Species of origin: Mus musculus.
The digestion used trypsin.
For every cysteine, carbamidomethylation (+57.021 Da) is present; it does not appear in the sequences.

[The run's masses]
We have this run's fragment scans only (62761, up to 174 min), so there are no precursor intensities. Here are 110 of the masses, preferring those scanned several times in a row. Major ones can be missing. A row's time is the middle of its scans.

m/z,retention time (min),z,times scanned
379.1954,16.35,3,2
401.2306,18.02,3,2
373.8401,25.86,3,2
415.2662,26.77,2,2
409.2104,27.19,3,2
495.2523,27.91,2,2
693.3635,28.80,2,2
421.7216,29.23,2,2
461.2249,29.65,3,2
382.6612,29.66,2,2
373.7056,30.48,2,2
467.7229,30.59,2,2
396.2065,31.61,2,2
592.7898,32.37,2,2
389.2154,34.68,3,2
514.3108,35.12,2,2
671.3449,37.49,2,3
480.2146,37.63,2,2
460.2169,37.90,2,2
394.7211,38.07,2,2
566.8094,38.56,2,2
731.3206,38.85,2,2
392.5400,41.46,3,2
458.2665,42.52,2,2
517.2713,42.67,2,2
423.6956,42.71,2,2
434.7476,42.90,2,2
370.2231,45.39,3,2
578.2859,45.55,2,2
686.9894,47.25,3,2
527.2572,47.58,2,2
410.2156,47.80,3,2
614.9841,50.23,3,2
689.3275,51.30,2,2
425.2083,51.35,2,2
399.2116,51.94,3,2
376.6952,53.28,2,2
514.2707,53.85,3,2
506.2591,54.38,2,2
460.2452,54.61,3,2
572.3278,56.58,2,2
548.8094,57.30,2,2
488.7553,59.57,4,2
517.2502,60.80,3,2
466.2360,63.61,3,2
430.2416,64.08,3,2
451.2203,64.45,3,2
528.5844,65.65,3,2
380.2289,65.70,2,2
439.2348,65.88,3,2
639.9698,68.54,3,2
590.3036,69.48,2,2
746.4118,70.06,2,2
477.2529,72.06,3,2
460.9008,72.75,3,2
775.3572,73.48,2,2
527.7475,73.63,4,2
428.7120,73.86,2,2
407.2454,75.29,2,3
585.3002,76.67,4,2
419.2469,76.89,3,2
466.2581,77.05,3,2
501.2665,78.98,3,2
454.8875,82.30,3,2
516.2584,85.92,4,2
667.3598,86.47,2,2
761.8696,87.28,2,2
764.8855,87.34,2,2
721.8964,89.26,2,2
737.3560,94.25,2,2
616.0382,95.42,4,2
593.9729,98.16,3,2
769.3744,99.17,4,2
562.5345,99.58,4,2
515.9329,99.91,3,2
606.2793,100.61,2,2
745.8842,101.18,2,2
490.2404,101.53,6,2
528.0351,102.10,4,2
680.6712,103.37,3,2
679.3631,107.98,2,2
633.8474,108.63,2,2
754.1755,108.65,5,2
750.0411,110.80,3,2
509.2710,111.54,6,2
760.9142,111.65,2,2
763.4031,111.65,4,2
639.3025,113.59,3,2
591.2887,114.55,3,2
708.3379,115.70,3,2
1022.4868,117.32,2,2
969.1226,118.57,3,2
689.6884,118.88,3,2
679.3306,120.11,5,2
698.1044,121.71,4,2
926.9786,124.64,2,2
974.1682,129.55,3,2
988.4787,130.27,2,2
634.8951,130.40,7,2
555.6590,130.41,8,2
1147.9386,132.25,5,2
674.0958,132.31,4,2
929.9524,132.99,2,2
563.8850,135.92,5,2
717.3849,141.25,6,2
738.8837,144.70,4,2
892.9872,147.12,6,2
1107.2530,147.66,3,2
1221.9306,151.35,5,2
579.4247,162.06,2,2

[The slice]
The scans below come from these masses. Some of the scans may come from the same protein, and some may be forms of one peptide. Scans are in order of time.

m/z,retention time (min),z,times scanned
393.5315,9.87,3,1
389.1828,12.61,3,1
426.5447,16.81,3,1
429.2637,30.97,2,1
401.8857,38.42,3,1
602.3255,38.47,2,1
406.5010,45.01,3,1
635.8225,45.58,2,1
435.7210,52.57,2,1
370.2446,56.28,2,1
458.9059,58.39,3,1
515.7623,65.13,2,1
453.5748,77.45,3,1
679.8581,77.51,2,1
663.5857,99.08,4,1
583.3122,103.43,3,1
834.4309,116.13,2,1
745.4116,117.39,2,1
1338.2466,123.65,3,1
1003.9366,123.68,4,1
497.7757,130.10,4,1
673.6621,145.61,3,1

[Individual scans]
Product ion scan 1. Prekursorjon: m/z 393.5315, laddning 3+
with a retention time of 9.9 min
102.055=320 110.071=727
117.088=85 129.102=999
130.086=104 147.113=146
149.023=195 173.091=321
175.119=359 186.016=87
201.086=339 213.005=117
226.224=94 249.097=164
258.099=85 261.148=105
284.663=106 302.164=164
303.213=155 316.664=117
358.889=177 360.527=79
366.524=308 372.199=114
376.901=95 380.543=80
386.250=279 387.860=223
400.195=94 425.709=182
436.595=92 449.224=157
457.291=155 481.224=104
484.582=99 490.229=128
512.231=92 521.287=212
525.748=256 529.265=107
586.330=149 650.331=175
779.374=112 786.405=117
Proposed peptide: KAEAEEAM(+15.99)KR [high]
From: Laminin subunit gamma-2 (Lamc2, Q61092)
Interpreted peaks:
102.055=320(imm. E) 110.071=727(unassigned)
117.088=85(unassigned) 129.102=999(unassigned)
130.086=104(unassigned) 147.113=146(unassigned)
149.023=195(unassigned) 173.091=321(unassigned)
175.119=359(y1) 186.016=87(unassigned)
201.086=339(unassigned) 213.005=117(unassigned)
226.224=94(unassigned) 249.097=164(unassigned)
258.099=85(unassigned) 261.148=105(y4++)
284.663=106(unassigned) 302.164=164(unassigned)
303.213=155(y2) 316.664=117(y5-H2O++)
358.889=177(unassigned) 360.527=79(unassigned)
366.524=308(unassigned) 372.199=114(precursor-CH4SO+++)
376.901=95(unassigned) 380.543=80(unassigned)
386.250=279(y3-CH4SO) 387.860=223(precursor-NH3+++)
400.195=94(unassigned) 425.709=182(y7++)
436.595=92(unassigned) 449.224=157(unassigned)
457.291=155(y4-CH4SO) 481.224=104(y8-H2O++)
484.582=99(unassigned) 490.229=128(y8++)
512.231=92(b5-NH3) 521.287=212(y4)
525.748=256(y9++) 529.265=107(b5)
586.330=149(y5-CH4SO) 650.331=175(y5)
779.374=112(y6) 786.405=117(unassigned)

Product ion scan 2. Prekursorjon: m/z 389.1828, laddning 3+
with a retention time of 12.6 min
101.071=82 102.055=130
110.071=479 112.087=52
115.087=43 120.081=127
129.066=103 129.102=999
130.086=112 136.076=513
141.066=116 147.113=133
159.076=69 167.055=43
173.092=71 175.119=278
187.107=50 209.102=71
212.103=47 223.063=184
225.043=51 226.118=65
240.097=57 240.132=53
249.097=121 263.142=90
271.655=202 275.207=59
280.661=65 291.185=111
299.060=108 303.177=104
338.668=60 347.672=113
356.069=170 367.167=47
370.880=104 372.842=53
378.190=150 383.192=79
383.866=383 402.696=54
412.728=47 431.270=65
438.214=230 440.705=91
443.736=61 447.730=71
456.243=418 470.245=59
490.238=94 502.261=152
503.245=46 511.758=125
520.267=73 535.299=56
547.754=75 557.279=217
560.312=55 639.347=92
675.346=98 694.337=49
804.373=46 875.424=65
Proposed peptide: ADVDAHSTHGR [high]
From: Fibronectin type-III domain-containing protein 3A (Fndc3a, Q8BX90)
Interpreted peaks:
101.071=82(unassigned) 102.055=130(unassigned)
110.071=479(imm. H) 112.087=52(imm. R-NH3)
115.087=43(unassigned) 120.081=127(unassigned)
129.066=103(unassigned) 129.102=999(unassigned)
130.086=112(unassigned) 136.076=513(unassigned)
141.066=116(unassigned) 147.113=133(unassigned)
159.076=69(a2) 167.055=43(unassigned)
173.092=71(unassigned) 175.119=278(y1)
187.107=50(unassigned) 209.102=71(unassigned)
212.103=47(unassigned) 223.063=184(unassigned)
225.043=51(unassigned) 226.118=65(unassigned)
240.097=57(unassigned) 240.132=53(unassigned)
249.097=121(unassigned) 263.142=90(unassigned)
271.655=202(unassigned) 275.207=59(unassigned)
280.661=65(unassigned) 291.185=111(unassigned)
299.060=108(unassigned) 303.177=104(unassigned)
338.668=60(y6-H2O++) 347.672=113(y6++)
356.069=170(unassigned) 367.167=47(unassigned)
370.880=104(unassigned) 372.842=53(unassigned)
378.190=150(unassigned) 383.192=79(y7++)
383.866=383(unassigned) 402.696=54(unassigned)
412.728=47(unassigned) 431.270=65(unassigned)
438.214=230(unassigned) 440.705=91(y8++)
443.736=61(unassigned) 447.730=71(unassigned)
456.243=418(unassigned) 470.245=59(y4)
490.238=94(y9++) 502.261=152(unassigned)
503.245=46(unassigned) 511.758=125(unassigned)
520.267=73(unassigned) 535.299=56(unassigned)
547.754=75(y10++) 557.279=217(y5)
560.312=55(unassigned) 639.347=92(unassigned)
675.346=98(unassigned) 694.337=49(y6)
804.373=46(unassigned) 875.424=65(unassigned)

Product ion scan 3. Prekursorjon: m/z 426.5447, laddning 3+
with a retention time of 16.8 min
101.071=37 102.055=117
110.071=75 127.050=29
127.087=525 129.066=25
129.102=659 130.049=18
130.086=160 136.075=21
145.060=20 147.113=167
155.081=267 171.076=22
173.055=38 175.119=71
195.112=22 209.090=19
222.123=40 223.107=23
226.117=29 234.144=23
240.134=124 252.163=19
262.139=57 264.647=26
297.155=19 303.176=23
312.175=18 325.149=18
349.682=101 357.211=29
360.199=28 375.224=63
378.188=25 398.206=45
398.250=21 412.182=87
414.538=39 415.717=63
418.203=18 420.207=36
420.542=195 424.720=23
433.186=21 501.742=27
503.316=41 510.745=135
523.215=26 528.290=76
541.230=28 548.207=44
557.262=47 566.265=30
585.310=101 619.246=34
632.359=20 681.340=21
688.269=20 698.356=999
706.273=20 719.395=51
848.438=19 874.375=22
Proposed peptide: EKGDESEKLDK [high]
From: Arf-GAP with coiled-coil, ANK repeat and PH domain-containing protein 2 (Acap2, Q6ZQK5)
Interpreted peaks:
101.071=37(unassigned) 102.055=117(a1)
110.071=75(unassigned) 127.050=29(unassigned)
127.087=525(unassigned) 129.066=25(unassigned)
129.102=659(y1-H2O) 130.049=18(unassigned)
130.086=160(y1-NH3) 136.075=21(unassigned)
145.060=20(unassigned) 147.113=167(y1)
155.081=267(unassigned) 171.076=22(unassigned)
173.055=38(unassigned) 175.119=71(unassigned)
195.112=22(unassigned) 209.090=19(unassigned)
222.123=40(unassigned) 223.107=23(unassigned)
226.117=29(unassigned) 234.144=23(unassigned)
240.134=124(b2-H2O) 252.163=19(y4++)
262.139=57(y2) 264.647=26(unassigned)
297.155=19(b3-H2O) 303.176=23(unassigned)
312.175=18(unassigned) 325.149=18(unassigned)
349.682=101(unassigned) 357.211=29(y3-H2O)
360.199=28(y6++) 375.224=63(y3)
378.188=25(unassigned) 398.206=45(unassigned)
398.250=21(unassigned) 412.182=87(b4-H2O)
414.538=39(unassigned) 415.717=63(y7-H2O++)
418.203=18(unassigned) 420.207=36(unassigned)
420.542=195(precursor-H2O+++) 424.720=23(y7++)
433.186=21(unassigned) 501.742=27(y9-H2O++)
503.316=41(y4) 510.745=135(y9++)
523.215=26(unassigned) 528.290=76(unassigned)
541.230=28(b5-H2O) 548.207=44(unassigned)
557.262=47(b10-H2O++) 566.265=30(b10++)
585.310=101(unassigned) 619.246=34(unassigned)
632.359=20(y5) 681.340=21(unassigned)
688.269=20(unassigned) 698.356=999(unassigned)
706.273=20(unassigned) 719.395=51(y6)
848.438=19(y7) 874.375=22(unassigned)

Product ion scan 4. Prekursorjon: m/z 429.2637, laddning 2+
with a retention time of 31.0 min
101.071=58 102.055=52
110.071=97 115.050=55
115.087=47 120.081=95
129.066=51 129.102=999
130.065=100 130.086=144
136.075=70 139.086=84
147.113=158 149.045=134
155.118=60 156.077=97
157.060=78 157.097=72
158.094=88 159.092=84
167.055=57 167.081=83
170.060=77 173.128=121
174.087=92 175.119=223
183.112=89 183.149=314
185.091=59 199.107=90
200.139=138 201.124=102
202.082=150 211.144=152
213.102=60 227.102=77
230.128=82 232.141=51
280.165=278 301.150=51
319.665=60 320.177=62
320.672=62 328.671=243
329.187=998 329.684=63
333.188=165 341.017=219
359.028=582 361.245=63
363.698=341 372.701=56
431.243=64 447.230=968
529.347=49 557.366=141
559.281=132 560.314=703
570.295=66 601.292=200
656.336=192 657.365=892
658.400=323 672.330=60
Proposed peptide: AKEIQLR [low]; KALQELR [very low]
From: Fibronectin type-III domain-containing protein 3A (Fndc3a, Q8BX90), if the peptide is right
Interpreted peaks under the best match:
101.071=58(imm. Q) 102.055=52(imm. E)
110.071=97(unassigned) 115.050=55(unassigned)
115.087=47(unassigned) 120.081=95(unassigned)
129.066=51(unassigned) 129.102=999(unassigned)
130.065=100(unassigned) 130.086=144(unassigned)
136.075=70(unassigned) 139.086=84(unassigned)
147.113=158(unassigned) 149.045=134(unassigned)
155.118=60(unassigned) 156.077=97(unassigned)
157.060=78(unassigned) 157.097=72(unassigned)
158.094=88(y1-NH3) 159.092=84(unassigned)
167.055=57(unassigned) 167.081=83(unassigned)
170.060=77(unassigned) 173.128=121(unassigned)
174.087=92(unassigned) 175.119=223(y1)
183.112=89(b2-NH3) 183.149=314(unassigned)
185.091=59(unassigned) 199.107=90(unassigned)
200.139=138(b2) 201.124=102(unassigned)
202.082=150(unassigned) 211.144=152(unassigned)
213.102=60(unassigned) 227.102=77(unassigned)
230.128=82(unassigned) 232.141=51(unassigned)
280.165=278(unassigned) 301.150=51(unassigned)
319.665=60(unassigned) 320.177=62(unassigned)
320.672=62(unassigned) 328.671=243(unassigned)
329.187=998(b3) 329.684=63(unassigned)
333.188=165(unassigned) 341.017=219(unassigned)
359.028=582(unassigned) 361.245=63(unassigned)
363.698=341(unassigned) 372.701=56(unassigned)
431.243=64(unassigned) 447.230=968(unassigned)
529.347=49(y4) 557.366=141(unassigned)
559.281=132(unassigned) 560.314=703(unassigned)
570.295=66(unassigned) 601.292=200(unassigned)
656.336=192(unassigned) 657.365=892(unassigned)
658.400=323(y5) 672.330=60(unassigned)
Looks chimeric with: GGSPLNTGR [z=2] - b2 115.050 | b3 202.082 | y2 232.141 | y3 333.188 | y4 447.230 | y5 560.314 | y6 657.365

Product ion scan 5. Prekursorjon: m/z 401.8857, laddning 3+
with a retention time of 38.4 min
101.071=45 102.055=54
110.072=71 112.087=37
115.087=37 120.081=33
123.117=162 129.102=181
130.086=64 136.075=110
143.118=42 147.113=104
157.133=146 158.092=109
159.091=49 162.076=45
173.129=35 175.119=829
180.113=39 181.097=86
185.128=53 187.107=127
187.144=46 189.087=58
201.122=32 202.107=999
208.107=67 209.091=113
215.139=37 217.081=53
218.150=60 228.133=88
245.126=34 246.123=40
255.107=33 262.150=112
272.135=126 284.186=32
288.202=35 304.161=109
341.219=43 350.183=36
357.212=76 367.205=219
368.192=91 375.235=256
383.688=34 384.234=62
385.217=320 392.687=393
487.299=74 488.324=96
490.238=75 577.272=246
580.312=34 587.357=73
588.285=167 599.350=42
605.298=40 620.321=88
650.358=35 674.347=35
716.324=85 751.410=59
Proposed peptide: RQTSDQLLSR [high]
From: Laminin subunit gamma-2 (Lamc2, Q61092)
Interpreted peaks:
101.071=45(imm. Q) 102.055=54(unassigned)
110.072=71(unassigned) 112.087=37(imm. R-NH3)
115.087=37(unassigned) 120.081=33(unassigned)
123.117=162(unassigned) 129.102=181(unassigned)
130.086=64(unassigned) 136.075=110(unassigned)
143.118=42(unassigned) 147.113=104(unassigned)
157.133=146(unassigned) 158.092=109(y1-NH3)
159.091=49(unassigned) 162.076=45(unassigned)
173.129=35(unassigned) 175.119=829(y1)
180.113=39(unassigned) 181.097=86(unassigned)
185.128=53(unassigned) 187.107=127(unassigned)
187.144=46(unassigned) 189.087=58(unassigned)
201.122=32(unassigned) 202.107=999(unassigned)
208.107=67(unassigned) 209.091=113(unassigned)
215.139=37(unassigned) 217.081=53(unassigned)
218.150=60(unassigned) 228.133=88(unassigned)
245.126=34(y2-NH3) 246.123=40(unassigned)
255.107=33(unassigned) 262.150=112(y2)
272.135=126(unassigned) 284.186=32(unassigned)
288.202=35(unassigned) 304.161=109(unassigned)
341.219=43(unassigned) 350.183=36(unassigned)
357.212=76(unassigned) 367.205=219(unassigned)
368.192=91(unassigned) 375.235=256(y3)
383.688=34(unassigned) 384.234=62(unassigned)
385.217=320(unassigned) 392.687=393(unassigned)
487.299=74(unassigned) 488.324=96(y4)
490.238=75(unassigned) 577.272=246(unassigned)
580.312=34(unassigned) 587.357=73(unassigned)
588.285=167(b5) 599.350=42(y5-NH3)
605.298=40(unassigned) 620.321=88(unassigned)
650.358=35(unassigned) 674.347=35(unassigned)
716.324=85(b6) 751.410=59(unassigned)

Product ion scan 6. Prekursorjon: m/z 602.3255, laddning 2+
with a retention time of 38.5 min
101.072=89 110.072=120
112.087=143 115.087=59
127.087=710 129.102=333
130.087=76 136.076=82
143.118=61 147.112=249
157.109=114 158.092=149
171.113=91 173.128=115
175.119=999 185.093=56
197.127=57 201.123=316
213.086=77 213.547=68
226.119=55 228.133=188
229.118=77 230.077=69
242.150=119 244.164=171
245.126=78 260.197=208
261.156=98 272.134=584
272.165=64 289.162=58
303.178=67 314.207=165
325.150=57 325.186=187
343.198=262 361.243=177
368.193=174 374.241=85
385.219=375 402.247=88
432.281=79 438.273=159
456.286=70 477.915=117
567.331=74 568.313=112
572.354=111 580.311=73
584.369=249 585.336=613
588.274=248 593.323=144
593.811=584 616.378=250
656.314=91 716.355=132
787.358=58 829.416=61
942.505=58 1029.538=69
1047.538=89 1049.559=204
Proposed peptide: RQTSDQLLSR [high]
From: Laminin subunit gamma-2 (Lamc2, Q61092)
Interpreted peaks:
101.072=89(imm. Q) 110.072=120(unassigned)
112.087=143(imm. R-NH3) 115.087=59(unassigned)
127.087=710(unassigned) 129.102=333(unassigned)
130.087=76(unassigned) 136.076=82(unassigned)
143.118=61(unassigned) 147.112=249(unassigned)
157.109=114(y1-H2O) 158.092=149(y1-NH3)
171.113=91(unassigned) 173.128=115(unassigned)
175.119=999(y1) 185.093=56(unassigned)
197.127=57(unassigned) 201.123=316(unassigned)
213.086=77(unassigned) 213.547=68(unassigned)
226.119=55(unassigned) 228.133=188(unassigned)
229.118=77(unassigned) 230.077=69(unassigned)
242.150=119(unassigned) 244.164=171(unassigned)
245.126=78(y2-NH3) 260.197=208(unassigned)
261.156=98(unassigned) 272.134=584(unassigned)
272.165=64(unassigned) 289.162=58(unassigned)
303.178=67(unassigned) 314.207=165(int. LLS)
325.150=57(unassigned) 325.186=187(unassigned)
343.198=262(unassigned) 361.243=177(unassigned)
368.193=174(unassigned) 374.241=85(unassigned)
385.219=375(unassigned) 402.247=88(unassigned)
432.281=79(unassigned) 438.273=159(unassigned)
456.286=70(unassigned) 477.915=117(unassigned)
567.331=74(unassigned) 568.313=112(unassigned)
572.354=111(unassigned) 580.311=73(unassigned)
584.369=249(unassigned) 585.336=613(unassigned)
588.274=248(b5) 593.323=144(precursor-H2O++)
593.811=584(precursor-NH3++) 616.378=250(y5)
656.314=91(unassigned) 716.355=132(unassigned)
787.358=58(unassigned) 829.416=61(b7)
942.505=58(b8) 1029.538=69(b9)
1047.538=89(y9) 1049.559=204(unassigned)

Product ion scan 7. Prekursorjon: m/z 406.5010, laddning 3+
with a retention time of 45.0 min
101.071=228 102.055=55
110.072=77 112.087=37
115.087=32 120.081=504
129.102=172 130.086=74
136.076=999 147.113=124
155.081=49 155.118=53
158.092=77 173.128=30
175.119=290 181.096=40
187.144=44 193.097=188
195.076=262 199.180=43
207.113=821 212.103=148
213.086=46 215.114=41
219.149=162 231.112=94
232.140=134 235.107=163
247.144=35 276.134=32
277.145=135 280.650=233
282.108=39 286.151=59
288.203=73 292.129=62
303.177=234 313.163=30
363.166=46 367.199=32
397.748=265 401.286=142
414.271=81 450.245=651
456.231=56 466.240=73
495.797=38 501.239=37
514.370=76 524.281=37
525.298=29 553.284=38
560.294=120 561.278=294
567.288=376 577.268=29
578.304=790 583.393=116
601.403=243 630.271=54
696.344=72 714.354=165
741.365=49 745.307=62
Proposed peptide: unidentified

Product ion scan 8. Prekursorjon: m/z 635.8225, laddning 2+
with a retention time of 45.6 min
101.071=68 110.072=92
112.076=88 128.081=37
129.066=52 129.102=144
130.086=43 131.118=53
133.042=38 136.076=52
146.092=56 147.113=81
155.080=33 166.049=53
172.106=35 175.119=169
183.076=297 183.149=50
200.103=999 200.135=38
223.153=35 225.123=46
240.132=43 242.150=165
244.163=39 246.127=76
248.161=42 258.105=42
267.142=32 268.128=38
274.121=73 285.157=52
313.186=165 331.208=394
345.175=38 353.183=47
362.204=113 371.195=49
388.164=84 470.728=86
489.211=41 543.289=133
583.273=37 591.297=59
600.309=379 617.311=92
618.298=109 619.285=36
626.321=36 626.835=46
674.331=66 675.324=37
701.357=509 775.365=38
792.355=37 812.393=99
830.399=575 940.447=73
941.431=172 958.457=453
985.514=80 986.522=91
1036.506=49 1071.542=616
Proposed peptide: AQLQETGPDGVR [high]
From: Sterol 26-hydroxylase, mitochondrial (Cyp27a1, Q9DBG1)
Interpreted peaks:
101.071=68(imm. Q) 110.072=92(unassigned)
112.076=88(unassigned) 128.081=37(unassigned)
129.066=52(unassigned) 129.102=144(unassigned)
130.086=43(unassigned) 131.118=53(unassigned)
133.042=38(unassigned) 136.076=52(unassigned)
146.092=56(unassigned) 147.113=81(unassigned)
155.080=33(int. GP) 166.049=53(unassigned)
172.106=35(a2) 175.119=169(y1)
183.076=297(b2-NH3) 183.149=50(unassigned)
200.103=999(b2) 200.135=38(unassigned)
223.153=35(unassigned) 225.123=46(unassigned)
240.132=43(unassigned) 242.150=165(int. QL)
244.163=39(unassigned) 246.127=76(unassigned)
248.161=42(unassigned) 258.105=42(unassigned)
267.142=32(unassigned) 268.128=38(unassigned)
274.121=73(unassigned) 285.157=52(unassigned)
313.186=165(b3) 331.208=394(y3)
345.175=38(unassigned) 353.183=47(int. LQE-H2O)
362.204=113(unassigned) 371.195=49(int. LQE)
388.164=84(unassigned) 470.728=86(y9-H2O++)
489.211=41(unassigned) 543.289=133(y5)
583.273=37(unassigned) 591.297=59(y11-H2O++)
600.309=379(y6) 617.311=92(unassigned)
618.298=109(unassigned) 619.285=36(unassigned)
626.321=36(unassigned) 626.835=46(unassigned)
674.331=66(unassigned) 675.324=37(unassigned)
701.357=509(y7) 775.365=38(unassigned)
792.355=37(unassigned) 812.393=99(y8-H2O)
830.399=575(y8) 940.447=73(unassigned)
941.431=172(y9-NH3) 958.457=453(y9)
985.514=80(unassigned) 986.522=91(unassigned)
1036.506=49(unassigned) 1071.542=616(y10)

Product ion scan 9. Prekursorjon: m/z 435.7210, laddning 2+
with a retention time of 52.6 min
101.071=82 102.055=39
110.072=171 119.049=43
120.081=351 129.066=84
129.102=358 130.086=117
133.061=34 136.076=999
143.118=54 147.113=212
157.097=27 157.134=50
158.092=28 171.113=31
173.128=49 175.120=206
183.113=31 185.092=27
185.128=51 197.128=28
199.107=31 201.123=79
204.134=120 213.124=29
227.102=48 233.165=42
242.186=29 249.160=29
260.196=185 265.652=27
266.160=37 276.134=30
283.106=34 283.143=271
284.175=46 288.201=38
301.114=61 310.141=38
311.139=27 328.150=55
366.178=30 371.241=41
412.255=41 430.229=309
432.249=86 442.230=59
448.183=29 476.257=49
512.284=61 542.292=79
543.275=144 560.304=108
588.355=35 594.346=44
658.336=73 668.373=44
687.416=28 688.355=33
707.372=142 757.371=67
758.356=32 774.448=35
Proposed peptide: YFQGDLK [fairly high]
From: [Pyruvate dehydrogenase (acetyl-transferring)] kinase isozyme 3, mitochondrial (Pdk3, Q922H2) (or a close relative)
Interpreted peaks:
101.071=82(imm. Q) 102.055=39(unassigned)
110.072=171(unassigned) 119.049=43(unassigned)
120.081=351(imm. F) 129.066=84(unassigned)
129.102=358(y1-H2O) 130.086=117(y1-NH3)
133.061=34(unassigned) 136.076=999(imm. Y)
143.118=54(unassigned) 147.113=212(y1)
157.097=27(unassigned) 157.134=50(unassigned)
158.092=28(unassigned) 171.113=31(unassigned)
173.128=49(unassigned) 175.120=206(unassigned)
183.113=31(unassigned) 185.092=27(unassigned)
185.128=51(unassigned) 197.128=28(unassigned)
199.107=31(unassigned) 201.123=79(unassigned)
204.134=120(unassigned) 213.124=29(unassigned)
227.102=48(unassigned) 233.165=42(unassigned)
242.186=29(y2-H2O) 249.160=29(unassigned)
260.196=185(y2) 265.652=27(unassigned)
266.160=37(unassigned) 276.134=30(int. FQ)
283.106=34(unassigned) 283.143=271(a2)
284.175=46(unassigned) 288.201=38(unassigned)
301.114=61(int. QGD) 310.141=38(unassigned)
311.139=27(b2) 328.150=55(unassigned)
366.178=30(unassigned) 371.241=41(unassigned)
412.255=41(unassigned) 430.229=309(unassigned)
432.249=86(y4) 442.230=59(unassigned)
448.183=29(int. FQGD) 476.257=49(unassigned)
512.284=61(unassigned) 542.292=79(y5-H2O)
543.275=144(y5-NH3) 560.304=108(y5)
588.355=35(unassigned) 594.346=44(unassigned)
658.336=73(unassigned) 668.373=44(unassigned)
687.416=28(unassigned) 688.355=33(unassigned)
707.372=142(y6) 757.371=67(unassigned)
758.356=32(unassigned) 774.448=35(unassigned)

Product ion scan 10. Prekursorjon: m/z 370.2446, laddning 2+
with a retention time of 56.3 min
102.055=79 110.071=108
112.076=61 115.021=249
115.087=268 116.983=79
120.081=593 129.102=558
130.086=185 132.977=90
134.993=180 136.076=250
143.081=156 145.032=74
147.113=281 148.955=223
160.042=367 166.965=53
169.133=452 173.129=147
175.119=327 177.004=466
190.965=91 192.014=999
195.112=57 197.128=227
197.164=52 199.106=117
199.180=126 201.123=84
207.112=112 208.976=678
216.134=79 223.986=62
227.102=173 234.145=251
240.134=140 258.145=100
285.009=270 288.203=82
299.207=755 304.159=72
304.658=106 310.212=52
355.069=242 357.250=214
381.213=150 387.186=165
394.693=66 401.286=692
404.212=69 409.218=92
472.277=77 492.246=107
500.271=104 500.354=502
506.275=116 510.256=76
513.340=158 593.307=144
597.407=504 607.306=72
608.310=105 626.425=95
Proposed peptide: AAPVLLR [high]
From: Vitamin K epoxide reductase complex subunit 1-like protein 1 (Vkorc1l1, Q6TEK5)
Interpreted peaks:
102.055=79(unassigned) 110.071=108(unassigned)
112.076=61(unassigned) 115.021=249(unassigned)
115.087=268(a2) 116.983=79(unassigned)
120.081=593(unassigned) 129.102=558(unassigned)
130.086=185(unassigned) 132.977=90(unassigned)
134.993=180(unassigned) 136.076=250(unassigned)
143.081=156(b2) 145.032=74(unassigned)
147.113=281(unassigned) 148.955=223(unassigned)
160.042=367(unassigned) 166.965=53(unassigned)
169.133=452(unassigned) 173.129=147(unassigned)
175.119=327(y1) 177.004=466(unassigned)
190.965=91(unassigned) 192.014=999(unassigned)
195.112=57(unassigned) 197.128=227(unassigned)
197.164=52(unassigned) 199.106=117(unassigned)
199.180=126(unassigned) 201.123=84(unassigned)
207.112=112(unassigned) 208.976=678(unassigned)
216.134=79(unassigned) 223.986=62(unassigned)
227.102=173(unassigned) 234.145=251(unassigned)
240.134=140(b3) 258.145=100(unassigned)
285.009=270(unassigned) 288.203=82(y2)
299.207=755(y5++) 304.159=72(unassigned)
304.658=106(unassigned) 310.212=52(int. PVL)
355.069=242(unassigned) 357.250=214(unassigned)
381.213=150(unassigned) 387.186=165(unassigned)
394.693=66(unassigned) 401.286=692(y3)
404.212=69(unassigned) 409.218=92(unassigned)
472.277=77(unassigned) 492.246=107(unassigned)
500.271=104(unassigned) 500.354=502(y4)
506.275=116(unassigned) 510.256=76(unassigned)
513.340=158(unassigned) 593.307=144(unassigned)
597.407=504(y5) 607.306=72(unassigned)
608.310=105(unassigned) 626.425=95(unassigned)

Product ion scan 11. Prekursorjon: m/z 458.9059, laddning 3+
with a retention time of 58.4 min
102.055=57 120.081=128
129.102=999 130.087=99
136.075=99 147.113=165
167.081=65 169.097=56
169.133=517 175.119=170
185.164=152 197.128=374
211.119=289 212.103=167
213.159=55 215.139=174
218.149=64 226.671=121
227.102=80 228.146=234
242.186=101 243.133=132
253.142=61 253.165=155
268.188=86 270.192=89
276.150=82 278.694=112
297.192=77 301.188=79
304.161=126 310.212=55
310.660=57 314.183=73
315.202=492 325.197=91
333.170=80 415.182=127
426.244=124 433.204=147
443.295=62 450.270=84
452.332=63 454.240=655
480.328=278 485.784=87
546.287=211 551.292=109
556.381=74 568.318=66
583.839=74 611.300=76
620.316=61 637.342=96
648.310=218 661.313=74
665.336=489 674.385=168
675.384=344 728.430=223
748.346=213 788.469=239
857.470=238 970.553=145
Proposed peptide: LRPLM(+15.99)SDLEER [fairly high]
From: Laminin subunit gamma-2 (Lamc2, Q61092)
Interpreted peaks:
102.055=57(imm. E) 120.081=128(unassigned)
129.102=999(unassigned) 130.087=99(unassigned)
136.075=99(unassigned) 147.113=165(unassigned)
167.081=65(unassigned) 169.097=56(unassigned)
169.133=517(unassigned) 175.119=170(y1)
185.164=152(unassigned) 197.128=374(unassigned)
211.119=289(unassigned) 212.103=167(unassigned)
213.159=55(unassigned) 215.139=174(unassigned)
218.149=64(unassigned) 226.671=121(unassigned)
227.102=80(unassigned) 228.146=234(unassigned)
242.186=101(unassigned) 243.133=132(unassigned)
253.142=61(unassigned) 253.165=155(b2-NH3)
268.188=86(unassigned) 270.192=89(b2)
276.150=82(unassigned) 278.694=112(unassigned)
297.192=77(unassigned) 301.188=79(unassigned)
304.161=126(y2) 310.212=55(unassigned)
310.660=57(unassigned) 314.183=73(b5++)
315.202=492(unassigned) 325.197=91(unassigned)
333.170=80(unassigned) 415.182=127(unassigned)
426.244=124(unassigned) 433.204=147(y3)
443.295=62(unassigned) 450.270=84(unassigned)
452.332=63(a4) 454.240=655(unassigned)
480.328=278(b4) 485.784=87(unassigned)
546.287=211(y4) 551.292=109(unassigned)
556.381=74(unassigned) 568.318=66(unassigned)
583.839=74(unassigned) 611.300=76(unassigned)
620.316=61(unassigned) 637.342=96(unassigned)
648.310=218(unassigned) 661.313=74(y5)
665.336=489(unassigned) 674.385=168(unassigned)
675.384=344(unassigned) 728.430=223(unassigned)
748.346=213(y6) 788.469=239(unassigned)
857.470=238(unassigned) 970.553=145(unassigned)
Looks chimeric with: ARPEPNPVIEGDLKPAK [z=4] - y1 147.113 | y2 218.149 | b2 228.146 | y3 315.202 | b3 325.197 | y4 443.295 | b4 454.240 | b5 551.292 | y5 556.381 | b6 665.336 | y7 728.430 | y8 857.470 | y9 970.553

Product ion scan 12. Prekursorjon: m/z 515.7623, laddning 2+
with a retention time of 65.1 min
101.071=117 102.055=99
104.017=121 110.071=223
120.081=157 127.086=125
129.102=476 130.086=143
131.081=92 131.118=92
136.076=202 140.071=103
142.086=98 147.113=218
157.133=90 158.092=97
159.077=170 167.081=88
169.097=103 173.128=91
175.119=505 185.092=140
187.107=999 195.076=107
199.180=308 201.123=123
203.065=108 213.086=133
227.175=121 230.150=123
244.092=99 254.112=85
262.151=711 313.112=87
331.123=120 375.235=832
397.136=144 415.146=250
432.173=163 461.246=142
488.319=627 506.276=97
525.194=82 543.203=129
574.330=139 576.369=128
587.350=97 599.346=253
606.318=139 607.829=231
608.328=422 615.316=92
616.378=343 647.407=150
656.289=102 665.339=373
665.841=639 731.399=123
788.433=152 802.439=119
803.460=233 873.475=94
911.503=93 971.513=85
Relative to scan 5, this peptide measures about 173.13 Da lighter. Recurring here: that scan's y1, y2, y3 and y4. Moved by the same mass: scan 5's b6 to 543.203 (b5 here).
Proposed peptide: (-17.03)-QTSDQLLSR [high]
From: Laminin subunit gamma-2 (Lamc2, Q61092)
Interpreted peaks:
101.071=117(imm. Q) 102.055=99(unassigned)
104.017=121(unassigned) 110.071=223(unassigned)
120.081=157(unassigned) 127.086=125(unassigned)
129.102=476(unassigned) 130.086=143(unassigned)
131.081=92(unassigned) 131.118=92(unassigned)
136.076=202(unassigned) 140.071=103(unassigned)
142.086=98(unassigned) 147.113=218(unassigned)
157.133=90(unassigned) 158.092=97(y1-NH3)
159.077=170(unassigned) 167.081=88(unassigned)
169.097=103(unassigned) 173.128=91(unassigned)
175.119=505(y1) 185.092=140(a2)
187.107=999(unassigned) 195.076=107(b2-H2O)
199.180=308(unassigned) 201.123=123(unassigned)
203.065=108(unassigned) 213.086=133(b2)
227.175=121(unassigned) 230.150=123(unassigned)
244.092=99(unassigned) 254.112=85(unassigned)
262.151=711(y2) 313.112=87(int. SDQ-H2O)
331.123=120(int. SDQ) 375.235=832(y3)
397.136=144(b4-H2O) 415.146=250(b4)
432.173=163(int. TSDQ) 461.246=142(unassigned)
488.319=627(y4) 506.276=97(unassigned)
525.194=82(b5-H2O) 543.203=129(b5)
574.330=139(unassigned) 576.369=128(unassigned)
587.350=97(unassigned) 599.346=253(y5-NH3)
606.318=139(unassigned) 607.829=231(unassigned)
608.328=422(unassigned) 615.316=92(unassigned)
616.378=343(y5) 647.407=150(unassigned)
656.289=102(b6) 665.339=373(unassigned)
665.841=639(unassigned) 731.399=123(y6)
788.433=152(unassigned) 802.439=119(unassigned)
803.460=233(unassigned) 873.475=94(unassigned)
911.503=93(unassigned) 971.513=85(unassigned)

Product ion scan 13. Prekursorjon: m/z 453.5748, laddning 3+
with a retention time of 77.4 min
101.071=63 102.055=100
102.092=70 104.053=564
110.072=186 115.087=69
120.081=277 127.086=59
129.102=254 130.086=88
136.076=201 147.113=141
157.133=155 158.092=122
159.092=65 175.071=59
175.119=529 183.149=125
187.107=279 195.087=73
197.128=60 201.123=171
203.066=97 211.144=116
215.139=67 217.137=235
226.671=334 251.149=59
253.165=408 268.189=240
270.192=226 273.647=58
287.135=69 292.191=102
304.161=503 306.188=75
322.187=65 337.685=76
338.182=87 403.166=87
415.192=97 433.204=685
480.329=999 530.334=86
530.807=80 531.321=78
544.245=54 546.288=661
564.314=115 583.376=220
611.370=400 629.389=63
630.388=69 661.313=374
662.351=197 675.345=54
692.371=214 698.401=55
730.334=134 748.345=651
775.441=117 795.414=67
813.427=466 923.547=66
Relative to scan 11, the neutral mass is about 15.99 Da lighter. Recurring here: scan 11's b2, b4, y1, y2, y3, y4, y5 and y6. Shifted by that mass, divided by the ion's charge: that scan's b5++ to 306.188.
Proposed peptide: LRPLMSDLEER [high]
From: Laminin subunit gamma-2 (Lamc2, Q61092)
Interpreted peaks:
101.071=63(unassigned) 102.055=100(imm. E)
102.092=70(unassigned) 104.053=564(imm. M)
110.072=186(unassigned) 115.087=69(unassigned)
120.081=277(unassigned) 127.086=59(b2-NH3++)
129.102=254(unassigned) 130.086=88(unassigned)
136.076=201(unassigned) 147.113=141(unassigned)
157.133=155(unassigned) 158.092=122(y1-NH3)
159.092=65(unassigned) 175.071=59(int. SD-CO)
175.119=529(y1) 183.149=125(int. PL-CO)
187.107=279(unassigned) 195.087=73(unassigned)
197.128=60(unassigned) 201.123=171(unassigned)
203.066=97(int. SD) 211.144=116(int. PL)
215.139=67(unassigned) 217.137=235(unassigned)
226.671=334(unassigned) 251.149=59(unassigned)
253.165=408(b2-NH3) 268.189=240(unassigned)
270.192=226(b2) 273.647=58(y4++)
287.135=69(y2-NH3) 292.191=102(unassigned)
304.161=503(y2) 306.188=75(b5++)
322.187=65(unassigned) 337.685=76(unassigned)
338.182=87(unassigned) 403.166=87(unassigned)
415.192=97(y3-H2O) 433.204=685(y3)
480.329=999(b4) 530.334=86(unassigned)
530.807=80(unassigned) 531.321=78(unassigned)
544.245=54(int. PLMSD) 546.288=661(y4)
564.314=115(unassigned) 583.376=220(a5)
611.370=400(b5) 629.389=63(unassigned)
630.388=69(unassigned) 661.313=374(y5)
662.351=197(unassigned) 675.345=54(unassigned)
692.371=214(unassigned) 698.401=55(b6)
730.334=134(y6-H2O) 748.345=651(y6)
775.441=117(unassigned) 795.414=67(b7-H2O)
813.427=466(b7) 923.547=66(unassigned)

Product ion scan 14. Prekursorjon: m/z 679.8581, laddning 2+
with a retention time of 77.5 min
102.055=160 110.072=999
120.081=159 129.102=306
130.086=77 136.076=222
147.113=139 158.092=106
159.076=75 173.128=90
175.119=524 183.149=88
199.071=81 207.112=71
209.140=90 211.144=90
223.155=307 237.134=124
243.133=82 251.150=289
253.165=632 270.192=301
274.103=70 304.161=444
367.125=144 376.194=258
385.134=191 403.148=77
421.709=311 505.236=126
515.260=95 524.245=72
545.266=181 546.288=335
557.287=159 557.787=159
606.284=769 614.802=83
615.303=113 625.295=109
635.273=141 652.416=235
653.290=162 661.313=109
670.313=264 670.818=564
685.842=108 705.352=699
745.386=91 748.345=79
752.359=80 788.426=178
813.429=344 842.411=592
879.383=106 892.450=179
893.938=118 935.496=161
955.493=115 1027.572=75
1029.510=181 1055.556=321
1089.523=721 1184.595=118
Same neutral mass as scan 13, in a different charge state and at about the same time. Shared peaks include that scan's b2, b7, y1, y2, y4, y5 and y6.
Proposed peptide: LRPLMSDLEER [high]
From: Laminin subunit gamma-2 (Lamc2, Q61092)
Interpreted peaks:
102.055=160(imm. E) 110.072=999(unassigned)
120.081=159(unassigned) 129.102=306(unassigned)
130.086=77(unassigned) 136.076=222(unassigned)
147.113=139(unassigned) 158.092=106(y1-NH3)
159.076=75(unassigned) 173.128=90(unassigned)
175.119=524(y1) 183.149=88(unassigned)
199.071=81(unassigned) 207.112=71(unassigned)
209.140=90(unassigned) 211.144=90(unassigned)
223.155=307(unassigned) 237.134=124(unassigned)
243.133=82(unassigned) 251.150=289(unassigned)
253.165=632(b2-NH3) 270.192=301(b2)
274.103=70(unassigned) 304.161=444(y2)
367.125=144(unassigned) 376.194=258(unassigned)
385.134=191(unassigned) 403.148=77(unassigned)
421.709=311(unassigned) 505.236=126(unassigned)
515.260=95(unassigned) 524.245=72(unassigned)
545.266=181(y9++) 546.288=335(y4)
557.287=159(unassigned) 557.787=159(unassigned)
606.284=769(unassigned) 614.802=83(y10-NH3++)
615.303=113(y10-NH3++ isotope) 625.295=109(unassigned)
635.273=141(unassigned) 652.416=235(unassigned)
653.290=162(unassigned) 661.313=109(y5)
670.313=264(unassigned) 670.818=564(unassigned)
685.842=108(unassigned) 705.352=699(unassigned)
745.386=91(unassigned) 748.345=79(y6)
752.359=80(unassigned) 788.426=178(unassigned)
813.429=344(b7) 842.411=592(unassigned)
879.383=106(y7) 892.450=179(unassigned)
893.938=118(unassigned) 935.496=161(unassigned)
955.493=115(unassigned) 1027.572=75(unassigned)
1029.510=181(unassigned) 1055.556=321(b9)
1089.523=721(y9) 1184.595=118(b10)

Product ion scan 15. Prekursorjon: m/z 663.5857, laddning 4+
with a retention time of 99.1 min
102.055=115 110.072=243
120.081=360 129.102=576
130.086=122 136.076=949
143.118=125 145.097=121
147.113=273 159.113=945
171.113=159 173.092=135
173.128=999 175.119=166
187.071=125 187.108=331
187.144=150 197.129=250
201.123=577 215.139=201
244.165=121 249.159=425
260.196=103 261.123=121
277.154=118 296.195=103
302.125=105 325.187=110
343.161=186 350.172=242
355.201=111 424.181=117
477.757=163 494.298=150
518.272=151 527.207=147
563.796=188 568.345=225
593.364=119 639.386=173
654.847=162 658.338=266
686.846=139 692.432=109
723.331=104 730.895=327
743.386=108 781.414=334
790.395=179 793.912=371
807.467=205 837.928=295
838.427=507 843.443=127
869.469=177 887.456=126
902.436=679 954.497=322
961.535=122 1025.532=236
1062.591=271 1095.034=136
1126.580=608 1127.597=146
Proposed peptide: SVYIGEETSVTLNDLKPATDYHAK [fairly high]
From: Fibronectin type-III domain-containing protein 3A (Fndc3a, Q8BX90)
Interpreted peaks:
102.055=115(imm. E) 110.072=243(imm. H)
120.081=360(unassigned) 129.102=576(y1-H2O)
130.086=122(y1-NH3) 136.076=949(imm. Y)
143.118=125(unassigned) 145.097=121(unassigned)
147.113=273(y1) 159.113=945(a2)
171.113=159(unassigned) 173.092=135(unassigned)
173.128=999(unassigned) 175.119=166(unassigned)
187.071=125(unassigned) 187.108=331(b2)
187.144=150(unassigned) 197.129=250(unassigned)
201.123=577(y2-NH3) 215.139=201(unassigned)
244.165=121(unassigned) 249.159=425(unassigned)
260.196=103(unassigned) 261.123=121(unassigned)
277.154=118(unassigned) 296.195=103(unassigned)
302.125=105(unassigned) 325.187=110(unassigned)
343.161=186(int. LND) 350.172=242(b3)
355.201=111(unassigned) 424.181=117(unassigned)
477.757=163(unassigned) 494.298=150(unassigned)
518.272=151(y4) 527.207=147(unassigned)
563.796=188(y10-NH3++) 568.345=225(unassigned)
593.364=119(unassigned) 639.386=173(unassigned)
654.847=162(unassigned) 658.338=266(unassigned)
686.846=139(y12++) 692.432=109(unassigned)
723.331=104(unassigned) 730.895=327(unassigned)
743.386=108(y13++) 781.414=334(unassigned)
790.395=179(unassigned) 793.912=371(y14++)
807.467=205(unassigned) 837.928=295(unassigned)
838.427=507(unassigned) 843.443=127(y15++)
869.469=177(unassigned) 887.456=126(unassigned)
902.436=679(y8) 954.497=322(unassigned)
961.535=122(unassigned) 1025.532=236(unassigned)
1062.591=271(unassigned) 1095.034=136(y20++)
1126.580=608(y10-NH3) 1127.597=146(unassigned)

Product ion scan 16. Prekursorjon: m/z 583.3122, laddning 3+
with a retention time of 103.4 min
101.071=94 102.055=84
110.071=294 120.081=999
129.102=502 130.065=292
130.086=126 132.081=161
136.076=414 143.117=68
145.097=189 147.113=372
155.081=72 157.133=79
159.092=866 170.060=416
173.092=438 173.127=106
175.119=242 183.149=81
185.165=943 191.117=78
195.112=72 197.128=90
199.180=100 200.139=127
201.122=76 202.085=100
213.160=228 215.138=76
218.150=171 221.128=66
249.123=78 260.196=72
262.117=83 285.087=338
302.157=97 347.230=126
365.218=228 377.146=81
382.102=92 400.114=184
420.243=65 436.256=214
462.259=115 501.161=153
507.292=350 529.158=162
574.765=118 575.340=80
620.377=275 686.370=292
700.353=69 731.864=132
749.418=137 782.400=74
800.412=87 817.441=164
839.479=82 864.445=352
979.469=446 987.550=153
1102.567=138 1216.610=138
Proposed peptide: VITAFNDGLNQLDSLK [medium]
Interpreted peaks:
101.071=94(imm. Q) 102.055=84(unassigned)
110.071=294(unassigned) 120.081=999(imm. F)
129.102=502(y1-H2O) 130.065=292(unassigned)
130.086=126(y1-NH3) 132.081=161(unassigned)
136.076=414(unassigned) 143.117=68(unassigned)
145.097=189(unassigned) 147.113=372(y1)
155.081=72(unassigned) 157.133=79(unassigned)
159.092=866(unassigned) 170.060=416(unassigned)
173.092=438(unassigned) 173.127=106(unassigned)
175.119=242(unassigned) 183.149=81(unassigned)
185.165=943(a2) 191.117=78(unassigned)
195.112=72(unassigned) 197.128=90(unassigned)
199.180=100(unassigned) 200.139=127(unassigned)
201.122=76(unassigned) 202.085=100(unassigned)
213.160=228(b2) 215.138=76(unassigned)
218.150=171(unassigned) 221.128=66(unassigned)
249.123=78(unassigned) 260.196=72(y2)
262.117=83(unassigned) 285.087=338(unassigned)
302.157=97(unassigned) 347.230=126(y3)
365.218=228(unassigned) 377.146=81(int. FND)
382.102=92(unassigned) 400.114=184(unassigned)
420.243=65(unassigned) 436.256=214(unassigned)
462.259=115(y4) 501.161=153(unassigned)
507.292=350(unassigned) 529.158=162(unassigned)
574.765=118(unassigned) 575.340=80(y5)
620.377=275(unassigned) 686.370=292(y6-NH3)
700.353=69(unassigned) 731.864=132(unassigned)
749.418=137(unassigned) 782.400=74(unassigned)
800.412=87(y7-NH3) 817.441=164(y7)
839.479=82(unassigned) 864.445=352(unassigned)
979.469=446(unassigned) 987.550=153(y9)
1102.567=138(y10) 1216.610=138(y11)

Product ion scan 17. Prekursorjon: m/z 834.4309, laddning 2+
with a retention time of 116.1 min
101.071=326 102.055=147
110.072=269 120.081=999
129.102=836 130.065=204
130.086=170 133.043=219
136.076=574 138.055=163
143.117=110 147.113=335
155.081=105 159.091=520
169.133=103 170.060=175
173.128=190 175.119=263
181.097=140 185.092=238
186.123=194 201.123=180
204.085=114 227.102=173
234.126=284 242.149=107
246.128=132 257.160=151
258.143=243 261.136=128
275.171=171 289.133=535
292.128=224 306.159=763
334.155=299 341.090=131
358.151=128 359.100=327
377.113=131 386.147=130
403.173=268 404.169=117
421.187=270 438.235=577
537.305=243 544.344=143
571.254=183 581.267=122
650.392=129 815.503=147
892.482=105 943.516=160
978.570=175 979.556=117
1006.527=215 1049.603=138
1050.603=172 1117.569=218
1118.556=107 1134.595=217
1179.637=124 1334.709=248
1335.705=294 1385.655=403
Proposed peptide: WFSIQNNQLVYQK [high]
From: Arf-GAP with coiled-coil, ANK repeat and PH domain-containing protein 2 (Acap2, Q6ZQK5)
Interpreted peaks:
101.071=326(imm. Q) 102.055=147(unassigned)
110.072=269(unassigned) 120.081=999(imm. F)
129.102=836(y1-H2O) 130.065=204(unassigned)
130.086=170(y1-NH3) 133.043=219(unassigned)
136.076=574(imm. Y) 138.055=163(unassigned)
143.117=110(unassigned) 147.113=335(y1)
155.081=105(unassigned) 159.091=520(imm. W)
169.133=103(unassigned) 170.060=175(unassigned)
173.128=190(int. SI-CO) 175.119=263(unassigned)
181.097=140(unassigned) 185.092=238(unassigned)
186.123=194(unassigned) 201.123=180(int. SI)
204.085=114(unassigned) 227.102=173(unassigned)
234.126=284(unassigned) 242.149=107(int. IQ)
246.128=132(unassigned) 257.160=151(y2-H2O)
258.143=243(y2-NH3) 261.136=128(unassigned)
275.171=171(y2) 289.133=535(unassigned)
292.128=224(int. YQ) 306.159=763(a2)
334.155=299(b2) 341.090=131(unassigned)
358.151=128(unassigned) 359.100=327(unassigned)
377.113=131(unassigned) 386.147=130(unassigned)
403.173=268(b3-H2O) 404.169=117(unassigned)
421.187=270(b3) 438.235=577(y3)
537.305=243(y4) 544.344=143(unassigned)
571.254=183(unassigned) 581.267=122(unassigned)
650.392=129(y5) 815.503=147(unassigned)
892.482=105(y7) 943.516=160(unassigned)
978.570=175(unassigned) 979.556=117(unassigned)
1006.527=215(y8) 1049.603=138(unassigned)
1050.603=172(unassigned) 1117.569=218(y9-NH3)
1118.556=107(unassigned) 1134.595=217(y9)
1179.637=124(unassigned) 1334.709=248(y11)
1335.705=294(y11 isotope) 1385.655=403(unassigned)

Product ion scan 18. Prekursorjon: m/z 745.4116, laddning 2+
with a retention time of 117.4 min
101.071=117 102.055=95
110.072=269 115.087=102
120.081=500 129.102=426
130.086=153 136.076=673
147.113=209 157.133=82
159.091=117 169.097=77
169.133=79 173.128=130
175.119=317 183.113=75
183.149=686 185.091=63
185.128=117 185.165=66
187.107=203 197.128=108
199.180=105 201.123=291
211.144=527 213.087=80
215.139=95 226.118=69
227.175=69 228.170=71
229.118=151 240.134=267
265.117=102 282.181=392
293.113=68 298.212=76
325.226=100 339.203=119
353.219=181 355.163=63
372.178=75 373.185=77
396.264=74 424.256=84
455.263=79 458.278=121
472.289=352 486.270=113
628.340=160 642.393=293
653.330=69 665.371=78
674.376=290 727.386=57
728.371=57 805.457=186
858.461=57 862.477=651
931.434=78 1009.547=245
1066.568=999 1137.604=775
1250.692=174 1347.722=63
Proposed peptide: AAPLAGFGYGLPISR [high]
From: [Pyruvate dehydrogenase (acetyl-transferring)] kinase isozyme 3, mitochondrial (Pdk3, Q922H2)
Interpreted peaks:
101.071=117(unassigned) 102.055=95(unassigned)
110.072=269(unassigned) 115.087=102(a2)
120.081=500(imm. F) 129.102=426(unassigned)
130.086=153(unassigned) 136.076=673(imm. Y)
147.113=209(unassigned) 157.133=82(int. LA-CO)
159.091=117(unassigned) 169.097=77(int. AP)
169.133=79(unassigned) 173.128=130(int. IS-CO)
175.119=317(y1) 183.113=75(int. IS-H2O)
183.149=686(int. PL-CO) 185.091=63(unassigned)
185.128=117(int. LA) 185.165=66(unassigned)
187.107=203(unassigned) 197.128=108(unassigned)
199.180=105(unassigned) 201.123=291(int. IS)
211.144=527(int. PL) 213.087=80(unassigned)
215.139=95(unassigned) 226.118=69(unassigned)
227.175=69(unassigned) 228.170=71(unassigned)
229.118=151(unassigned) 240.134=267(b3)
265.117=102(unassigned) 282.181=392(int. APL)
293.113=68(unassigned) 298.212=76(unassigned)
325.226=100(a4) 339.203=119(int. PLAG)
353.219=181(b4) 355.163=63(unassigned)
372.178=75(unassigned) 373.185=77(unassigned)
396.264=74(a5) 424.256=84(b5)
455.263=79(y4-NH3) 458.278=121(unassigned)
472.289=352(y4) 486.270=113(int. PLAGF)
628.340=160(b7) 642.393=293(y6)
653.330=69(unassigned) 665.371=78(y13-H2O++)
674.376=290(y13++) 727.386=57(unassigned)
728.371=57(unassigned) 805.457=186(y7)
858.461=57(unassigned) 862.477=651(y8)
931.434=78(unassigned) 1009.547=245(y9)
1066.568=999(y10) 1137.604=775(y11)
1250.692=174(y12) 1347.722=63(unassigned)

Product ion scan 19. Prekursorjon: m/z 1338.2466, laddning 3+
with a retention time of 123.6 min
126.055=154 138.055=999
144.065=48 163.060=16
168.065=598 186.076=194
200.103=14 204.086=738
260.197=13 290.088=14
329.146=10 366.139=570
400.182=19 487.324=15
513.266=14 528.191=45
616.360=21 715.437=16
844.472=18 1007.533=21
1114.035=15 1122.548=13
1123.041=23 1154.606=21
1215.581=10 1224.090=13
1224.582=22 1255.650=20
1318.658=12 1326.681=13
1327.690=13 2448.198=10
Proposed peptide: AQEALSM(+15.99)GNATFYEVENILK with an N-glycan of about 1769 Da, composition not settled [fairly high]
From: Laminin subunit gamma-2 (Lamc2, Q61092)
Interpreted peaks:
126.055=154(unassigned) 138.055=999(oxonium HexNAc fragment)
144.065=48(oxonium HexNAc fragment) 163.060=16(unassigned)
168.065=598(oxonium HexNAc-2H2O) 186.076=194(oxonium HexNAc-H2O)
200.103=14(b2) 204.086=738(oxonium HexNAc)
260.197=13(y2) 290.088=14(unassigned)
329.146=10(b3) 366.139=570(oxonium HexHexNAc)
400.182=19(b4) 487.324=15(y4)
513.266=14(b5) 528.191=45(oxonium Hex2HexNAc)
616.360=21(y5) 715.437=16(y6)
844.472=18(y7) 1007.533=21(y8)
1114.035=15(unassigned) 1122.548=13(Y0++)
1123.041=23(Y0++ isotope) 1154.606=21(y9)
1215.581=10(unassigned) 1224.090=13(Y1++)
1224.582=22(Y1++ isotope) 1255.650=20(y10)
1318.658=12(unassigned) 1326.681=13(y11)
1327.690=13(y11 isotope) 2448.198=10(unassigned)

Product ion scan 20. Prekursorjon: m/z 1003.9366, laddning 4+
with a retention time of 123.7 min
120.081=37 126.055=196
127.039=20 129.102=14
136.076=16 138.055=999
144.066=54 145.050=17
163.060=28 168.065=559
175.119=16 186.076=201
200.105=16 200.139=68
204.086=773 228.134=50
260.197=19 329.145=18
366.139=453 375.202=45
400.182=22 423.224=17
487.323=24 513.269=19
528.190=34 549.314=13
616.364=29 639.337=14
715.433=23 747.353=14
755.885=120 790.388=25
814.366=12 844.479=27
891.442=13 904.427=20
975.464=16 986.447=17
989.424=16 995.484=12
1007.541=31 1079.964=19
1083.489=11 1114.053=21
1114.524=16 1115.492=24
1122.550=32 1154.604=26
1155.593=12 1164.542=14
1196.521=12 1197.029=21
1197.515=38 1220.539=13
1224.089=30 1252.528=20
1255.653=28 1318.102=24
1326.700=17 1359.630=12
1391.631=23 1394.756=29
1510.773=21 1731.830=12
Proposed peptide: AQEALSM(+15.99)GNATFYEVENILK with an N-glycan of about 1769 Da, composition not settled [fairly high]
From: Laminin subunit gamma-2 (Lamc2, Q61092)
Interpreted peaks:
120.081=37(imm. F) 126.055=196(unassigned)
127.039=20(unassigned) 129.102=14(y1-H2O)
136.076=16(imm. Y) 138.055=999(oxonium HexNAc fragment)
144.066=54(oxonium HexNAc fragment) 145.050=17(unassigned)
163.060=28(unassigned) 168.065=559(oxonium HexNAc-2H2O)
175.119=16(unassigned) 186.076=201(oxonium HexNAc-H2O)
200.105=16(b2) 200.139=68(int. NI-CO)
204.086=773(oxonium HexNAc) 228.134=50(int. NI)
260.197=19(y2) 329.145=18(b3)
366.139=453(oxonium HexHexNAc) 375.202=45(unassigned)
400.182=22(b4) 423.224=17(unassigned)
487.323=24(y4) 513.269=19(b5)
528.190=34(oxonium Hex2HexNAc) 549.314=13(unassigned)
616.364=29(y5) 639.337=14(unassigned)
715.433=23(y6) 747.353=14(unassigned)
755.885=120(unassigned) 790.388=25(unassigned)
814.366=12(unassigned) 844.479=27(y7)
891.442=13(unassigned) 904.427=20(unassigned)
975.464=16(unassigned) 986.447=17(unassigned)
989.424=16(b10) 995.484=12(unassigned)
1007.541=31(y8) 1079.964=19(unassigned)
1083.489=11(unassigned) 1114.053=21(unassigned)
1114.524=16(unassigned) 1115.492=24(unassigned)
1122.550=32(Y0++) 1154.604=26(y9)
1155.593=12(unassigned) 1164.542=14(unassigned)
1196.521=12(unassigned) 1197.029=21(unassigned)
1197.515=38(unassigned) 1220.539=13(b12-NH3)
1224.089=30(Y1++) 1252.528=20(unassigned)
1255.653=28(y10) 1318.102=24(unassigned)
1326.700=17(y11) 1359.630=12(unassigned)
1391.631=23(unassigned) 1394.756=29(unassigned)
1510.773=21(unassigned) 1731.830=12(y15)

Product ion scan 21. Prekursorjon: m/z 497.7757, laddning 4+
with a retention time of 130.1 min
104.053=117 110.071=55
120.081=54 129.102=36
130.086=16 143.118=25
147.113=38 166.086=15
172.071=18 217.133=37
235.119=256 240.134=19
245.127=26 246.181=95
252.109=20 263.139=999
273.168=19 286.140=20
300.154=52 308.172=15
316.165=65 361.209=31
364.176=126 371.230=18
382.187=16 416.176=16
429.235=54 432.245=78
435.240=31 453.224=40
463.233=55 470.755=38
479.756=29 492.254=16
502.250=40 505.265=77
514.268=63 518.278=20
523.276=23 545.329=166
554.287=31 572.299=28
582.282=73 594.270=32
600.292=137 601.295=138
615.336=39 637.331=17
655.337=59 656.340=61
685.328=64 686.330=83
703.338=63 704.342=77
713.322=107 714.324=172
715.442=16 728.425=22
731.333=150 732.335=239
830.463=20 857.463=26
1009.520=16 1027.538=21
Proposed peptide: NHLHLLETSIDGILADVK [high]
From: Laminin subunit gamma-2 (Lamc2, Q61092)
Interpreted peaks:
104.053=117(unassigned) 110.071=55(imm. H)
120.081=54(unassigned) 129.102=36(y1-H2O)
130.086=16(y1-NH3) 143.118=25(unassigned)
147.113=38(y1) 166.086=15(unassigned)
172.071=18(unassigned) 217.133=37(unassigned)
235.119=256(unassigned) 240.134=19(unassigned)
245.127=26(unassigned) 246.181=95(y2)
252.109=20(b2) 263.139=999(unassigned)
273.168=19(y5++) 286.140=20(int. IDG)
300.154=52(int. LAD) 308.172=15(b5++)
316.165=65(unassigned) 361.209=31(y3)
364.176=126(unassigned) 371.230=18(unassigned)
382.187=16(unassigned) 416.176=16(unassigned)
429.235=54(b7++) 432.245=78(y4)
435.240=31(unassigned) 453.224=40(unassigned)
463.233=55(unassigned) 470.755=38(b8-H2O++)
479.756=29(b8++) 492.254=16(unassigned)
502.250=40(b4) 505.265=77(unassigned)
514.268=63(b9-H2O++) 518.278=20(unassigned)
523.276=23(b9++) 545.329=166(y5)
554.287=31(unassigned) 572.299=28(unassigned)
582.282=73(unassigned) 594.270=32(unassigned)
600.292=137(unassigned) 601.295=138(unassigned)
615.336=39(b5) 637.331=17(b11++)
655.337=59(unassigned) 656.340=61(unassigned)
685.328=64(unassigned) 686.330=83(unassigned)
703.338=63(unassigned) 704.342=77(unassigned)
713.322=107(unassigned) 714.324=172(unassigned)
715.442=16(y7) 728.425=22(b6)
731.333=150(unassigned) 732.335=239(unassigned)
830.463=20(y8) 857.463=26(b7)
1009.520=16(unassigned) 1027.538=21(b9-H2O)

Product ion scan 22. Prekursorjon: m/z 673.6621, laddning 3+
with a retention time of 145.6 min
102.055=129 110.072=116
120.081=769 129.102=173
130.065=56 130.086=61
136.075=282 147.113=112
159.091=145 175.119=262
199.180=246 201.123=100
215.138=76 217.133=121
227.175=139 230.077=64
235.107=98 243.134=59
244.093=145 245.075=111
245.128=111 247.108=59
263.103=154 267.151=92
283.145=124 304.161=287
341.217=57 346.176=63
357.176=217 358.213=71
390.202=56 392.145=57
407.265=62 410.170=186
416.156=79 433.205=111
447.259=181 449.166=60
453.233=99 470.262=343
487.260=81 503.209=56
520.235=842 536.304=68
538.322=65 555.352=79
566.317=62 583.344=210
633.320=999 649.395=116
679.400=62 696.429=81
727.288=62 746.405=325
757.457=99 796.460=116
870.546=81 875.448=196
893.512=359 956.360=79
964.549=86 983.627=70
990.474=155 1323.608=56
Proposed peptide: FFDMWGGDVAPFIEFLK [high]
From: Protein FAM3C (Fam3c, Q91VU0)
Interpreted peaks:
102.055=129(imm. E) 110.072=116(unassigned)
120.081=769(imm. F) 129.102=173(y1-H2O)
130.065=56(unassigned) 130.086=61(y1-NH3)
136.075=282(unassigned) 147.113=112(y1)
159.091=145(imm. W) 175.119=262(unassigned)
199.180=246(unassigned) 201.123=100(unassigned)
215.138=76(unassigned) 217.133=121(unassigned)
227.175=139(unassigned) 230.077=64(int. GGD)
235.107=98(unassigned) 243.134=59(unassigned)
244.093=145(unassigned) 245.075=111(unassigned)
245.128=111(unassigned) 247.108=59(unassigned)
263.103=154(unassigned) 267.151=92(a2)
283.145=124(unassigned) 304.161=287(unassigned)
341.217=57(unassigned) 346.176=63(unassigned)
357.176=217(unassigned) 358.213=71(int. PFI)
390.202=56(int. FIE) 392.145=57(unassigned)
407.265=62(y3) 410.170=186(b3)
416.156=79(int. WGGD) 433.205=111(unassigned)
447.259=181(y7++) 449.166=60(unassigned)
453.233=99(unassigned) 470.262=343(unassigned)
487.260=81(unassigned) 503.209=56(unassigned)
520.235=842(unassigned) 536.304=68(y4)
538.322=65(unassigned) 555.352=79(unassigned)
566.317=62(unassigned) 583.344=210(unassigned)
633.320=999(unassigned) 649.395=116(y5)
679.400=62(unassigned) 696.429=81(unassigned)
727.288=62(b5) 746.405=325(unassigned)
757.457=99(unassigned) 796.460=116(y6)
870.546=81(unassigned) 875.448=196(unassigned)
893.512=359(y7) 956.360=79(b8)
964.549=86(y8) 983.627=70(unassigned)
990.474=155(unassigned) 1323.608=56(unassigned)

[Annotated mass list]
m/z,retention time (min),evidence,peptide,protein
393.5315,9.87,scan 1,KAEAEEAM(+15.99)KR,Lamc2
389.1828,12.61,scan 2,ADVDAHSTHGR,Fndc3a
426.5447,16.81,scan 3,EKGDESEKLDK,Acap2
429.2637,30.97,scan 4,AKEIQLR (only a guess),"Fndc3a, if the peptide is right"
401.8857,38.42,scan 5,RQTSDQLLSR,Lamc2
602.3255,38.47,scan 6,RQTSDQLLSR,Lamc2
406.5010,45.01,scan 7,unassigned,-
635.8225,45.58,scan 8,AQLQETGPDGVR,Cyp27a1
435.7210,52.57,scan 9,YFQGDLK,Pdk3 (or a close relative)
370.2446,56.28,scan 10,AAPVLLR,Vkorc1l1
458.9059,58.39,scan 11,LRPLM(+15.99)SDLEER,Lamc2
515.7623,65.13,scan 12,(-17.03)-QTSDQLLSR,Lamc2
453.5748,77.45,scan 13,LRPLMSDLEER,Lamc2
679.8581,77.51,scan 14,LRPLMSDLEER,Lamc2
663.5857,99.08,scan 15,SVYIGEETSVTLNDLKPATDYHAK,Fndc3a
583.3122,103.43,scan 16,VITAFNDGLNQLDSLK (uncertain),-
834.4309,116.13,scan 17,WFSIQNNQLVYQK,Acap2
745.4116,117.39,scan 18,AAPLAGFGYGLPISR,Pdk3
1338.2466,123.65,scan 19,AQEALSM(+15.99)GNATFYEVENILK carrying about 1769 Da of N-glycan of unsettled composition,Lamc2
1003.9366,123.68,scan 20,"AQEALSM(+15.99)GNATFYEVENILK with an N-glycan of about 1769 Da, composition not settled",Lamc2
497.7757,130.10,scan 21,NHLHLLETSIDGILADVK,Lamc2
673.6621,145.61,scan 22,FFDMWGGDVAPFIEFLK,Fam3c

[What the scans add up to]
- Scans 1, 5, 6, 11, 12, 13, 14, 19, 20 and 21: 6 peptides of Laminin subunit gamma-2 (Lamc2, Q61092). These scans cover residues 916-925, 933-952, 965-974, 1136-1146 and 1152-1169 of its 1191 residues.
- Scans 2 and 15: 2 peptides of Fibronectin type-III domain-containing protein 3A (Fndc3a, Q8BX90). These scans cover residues 161-171 and 323-346 of its 1198 residues. Scan 4 may belong here too.
- Scans 3 and 17: 2 peptides of Arf-GAP with coiled-coil, ANK repeat and PH domain-containing protein 2 (Acap2, Q6ZQK5). These scans cover residues 288-300 and 366-376 of its 770 residues.
- Scans 9 and 18: 2 peptides of [Pyruvate dehydrogenase (acetyl-transferring)] kinase isozyme 3, mitochondrial (Pdk3, Q922H2). These scans cover residues 318-332 and 337-343 of its 415 residues. 1 of the peptides could also come from a close relative.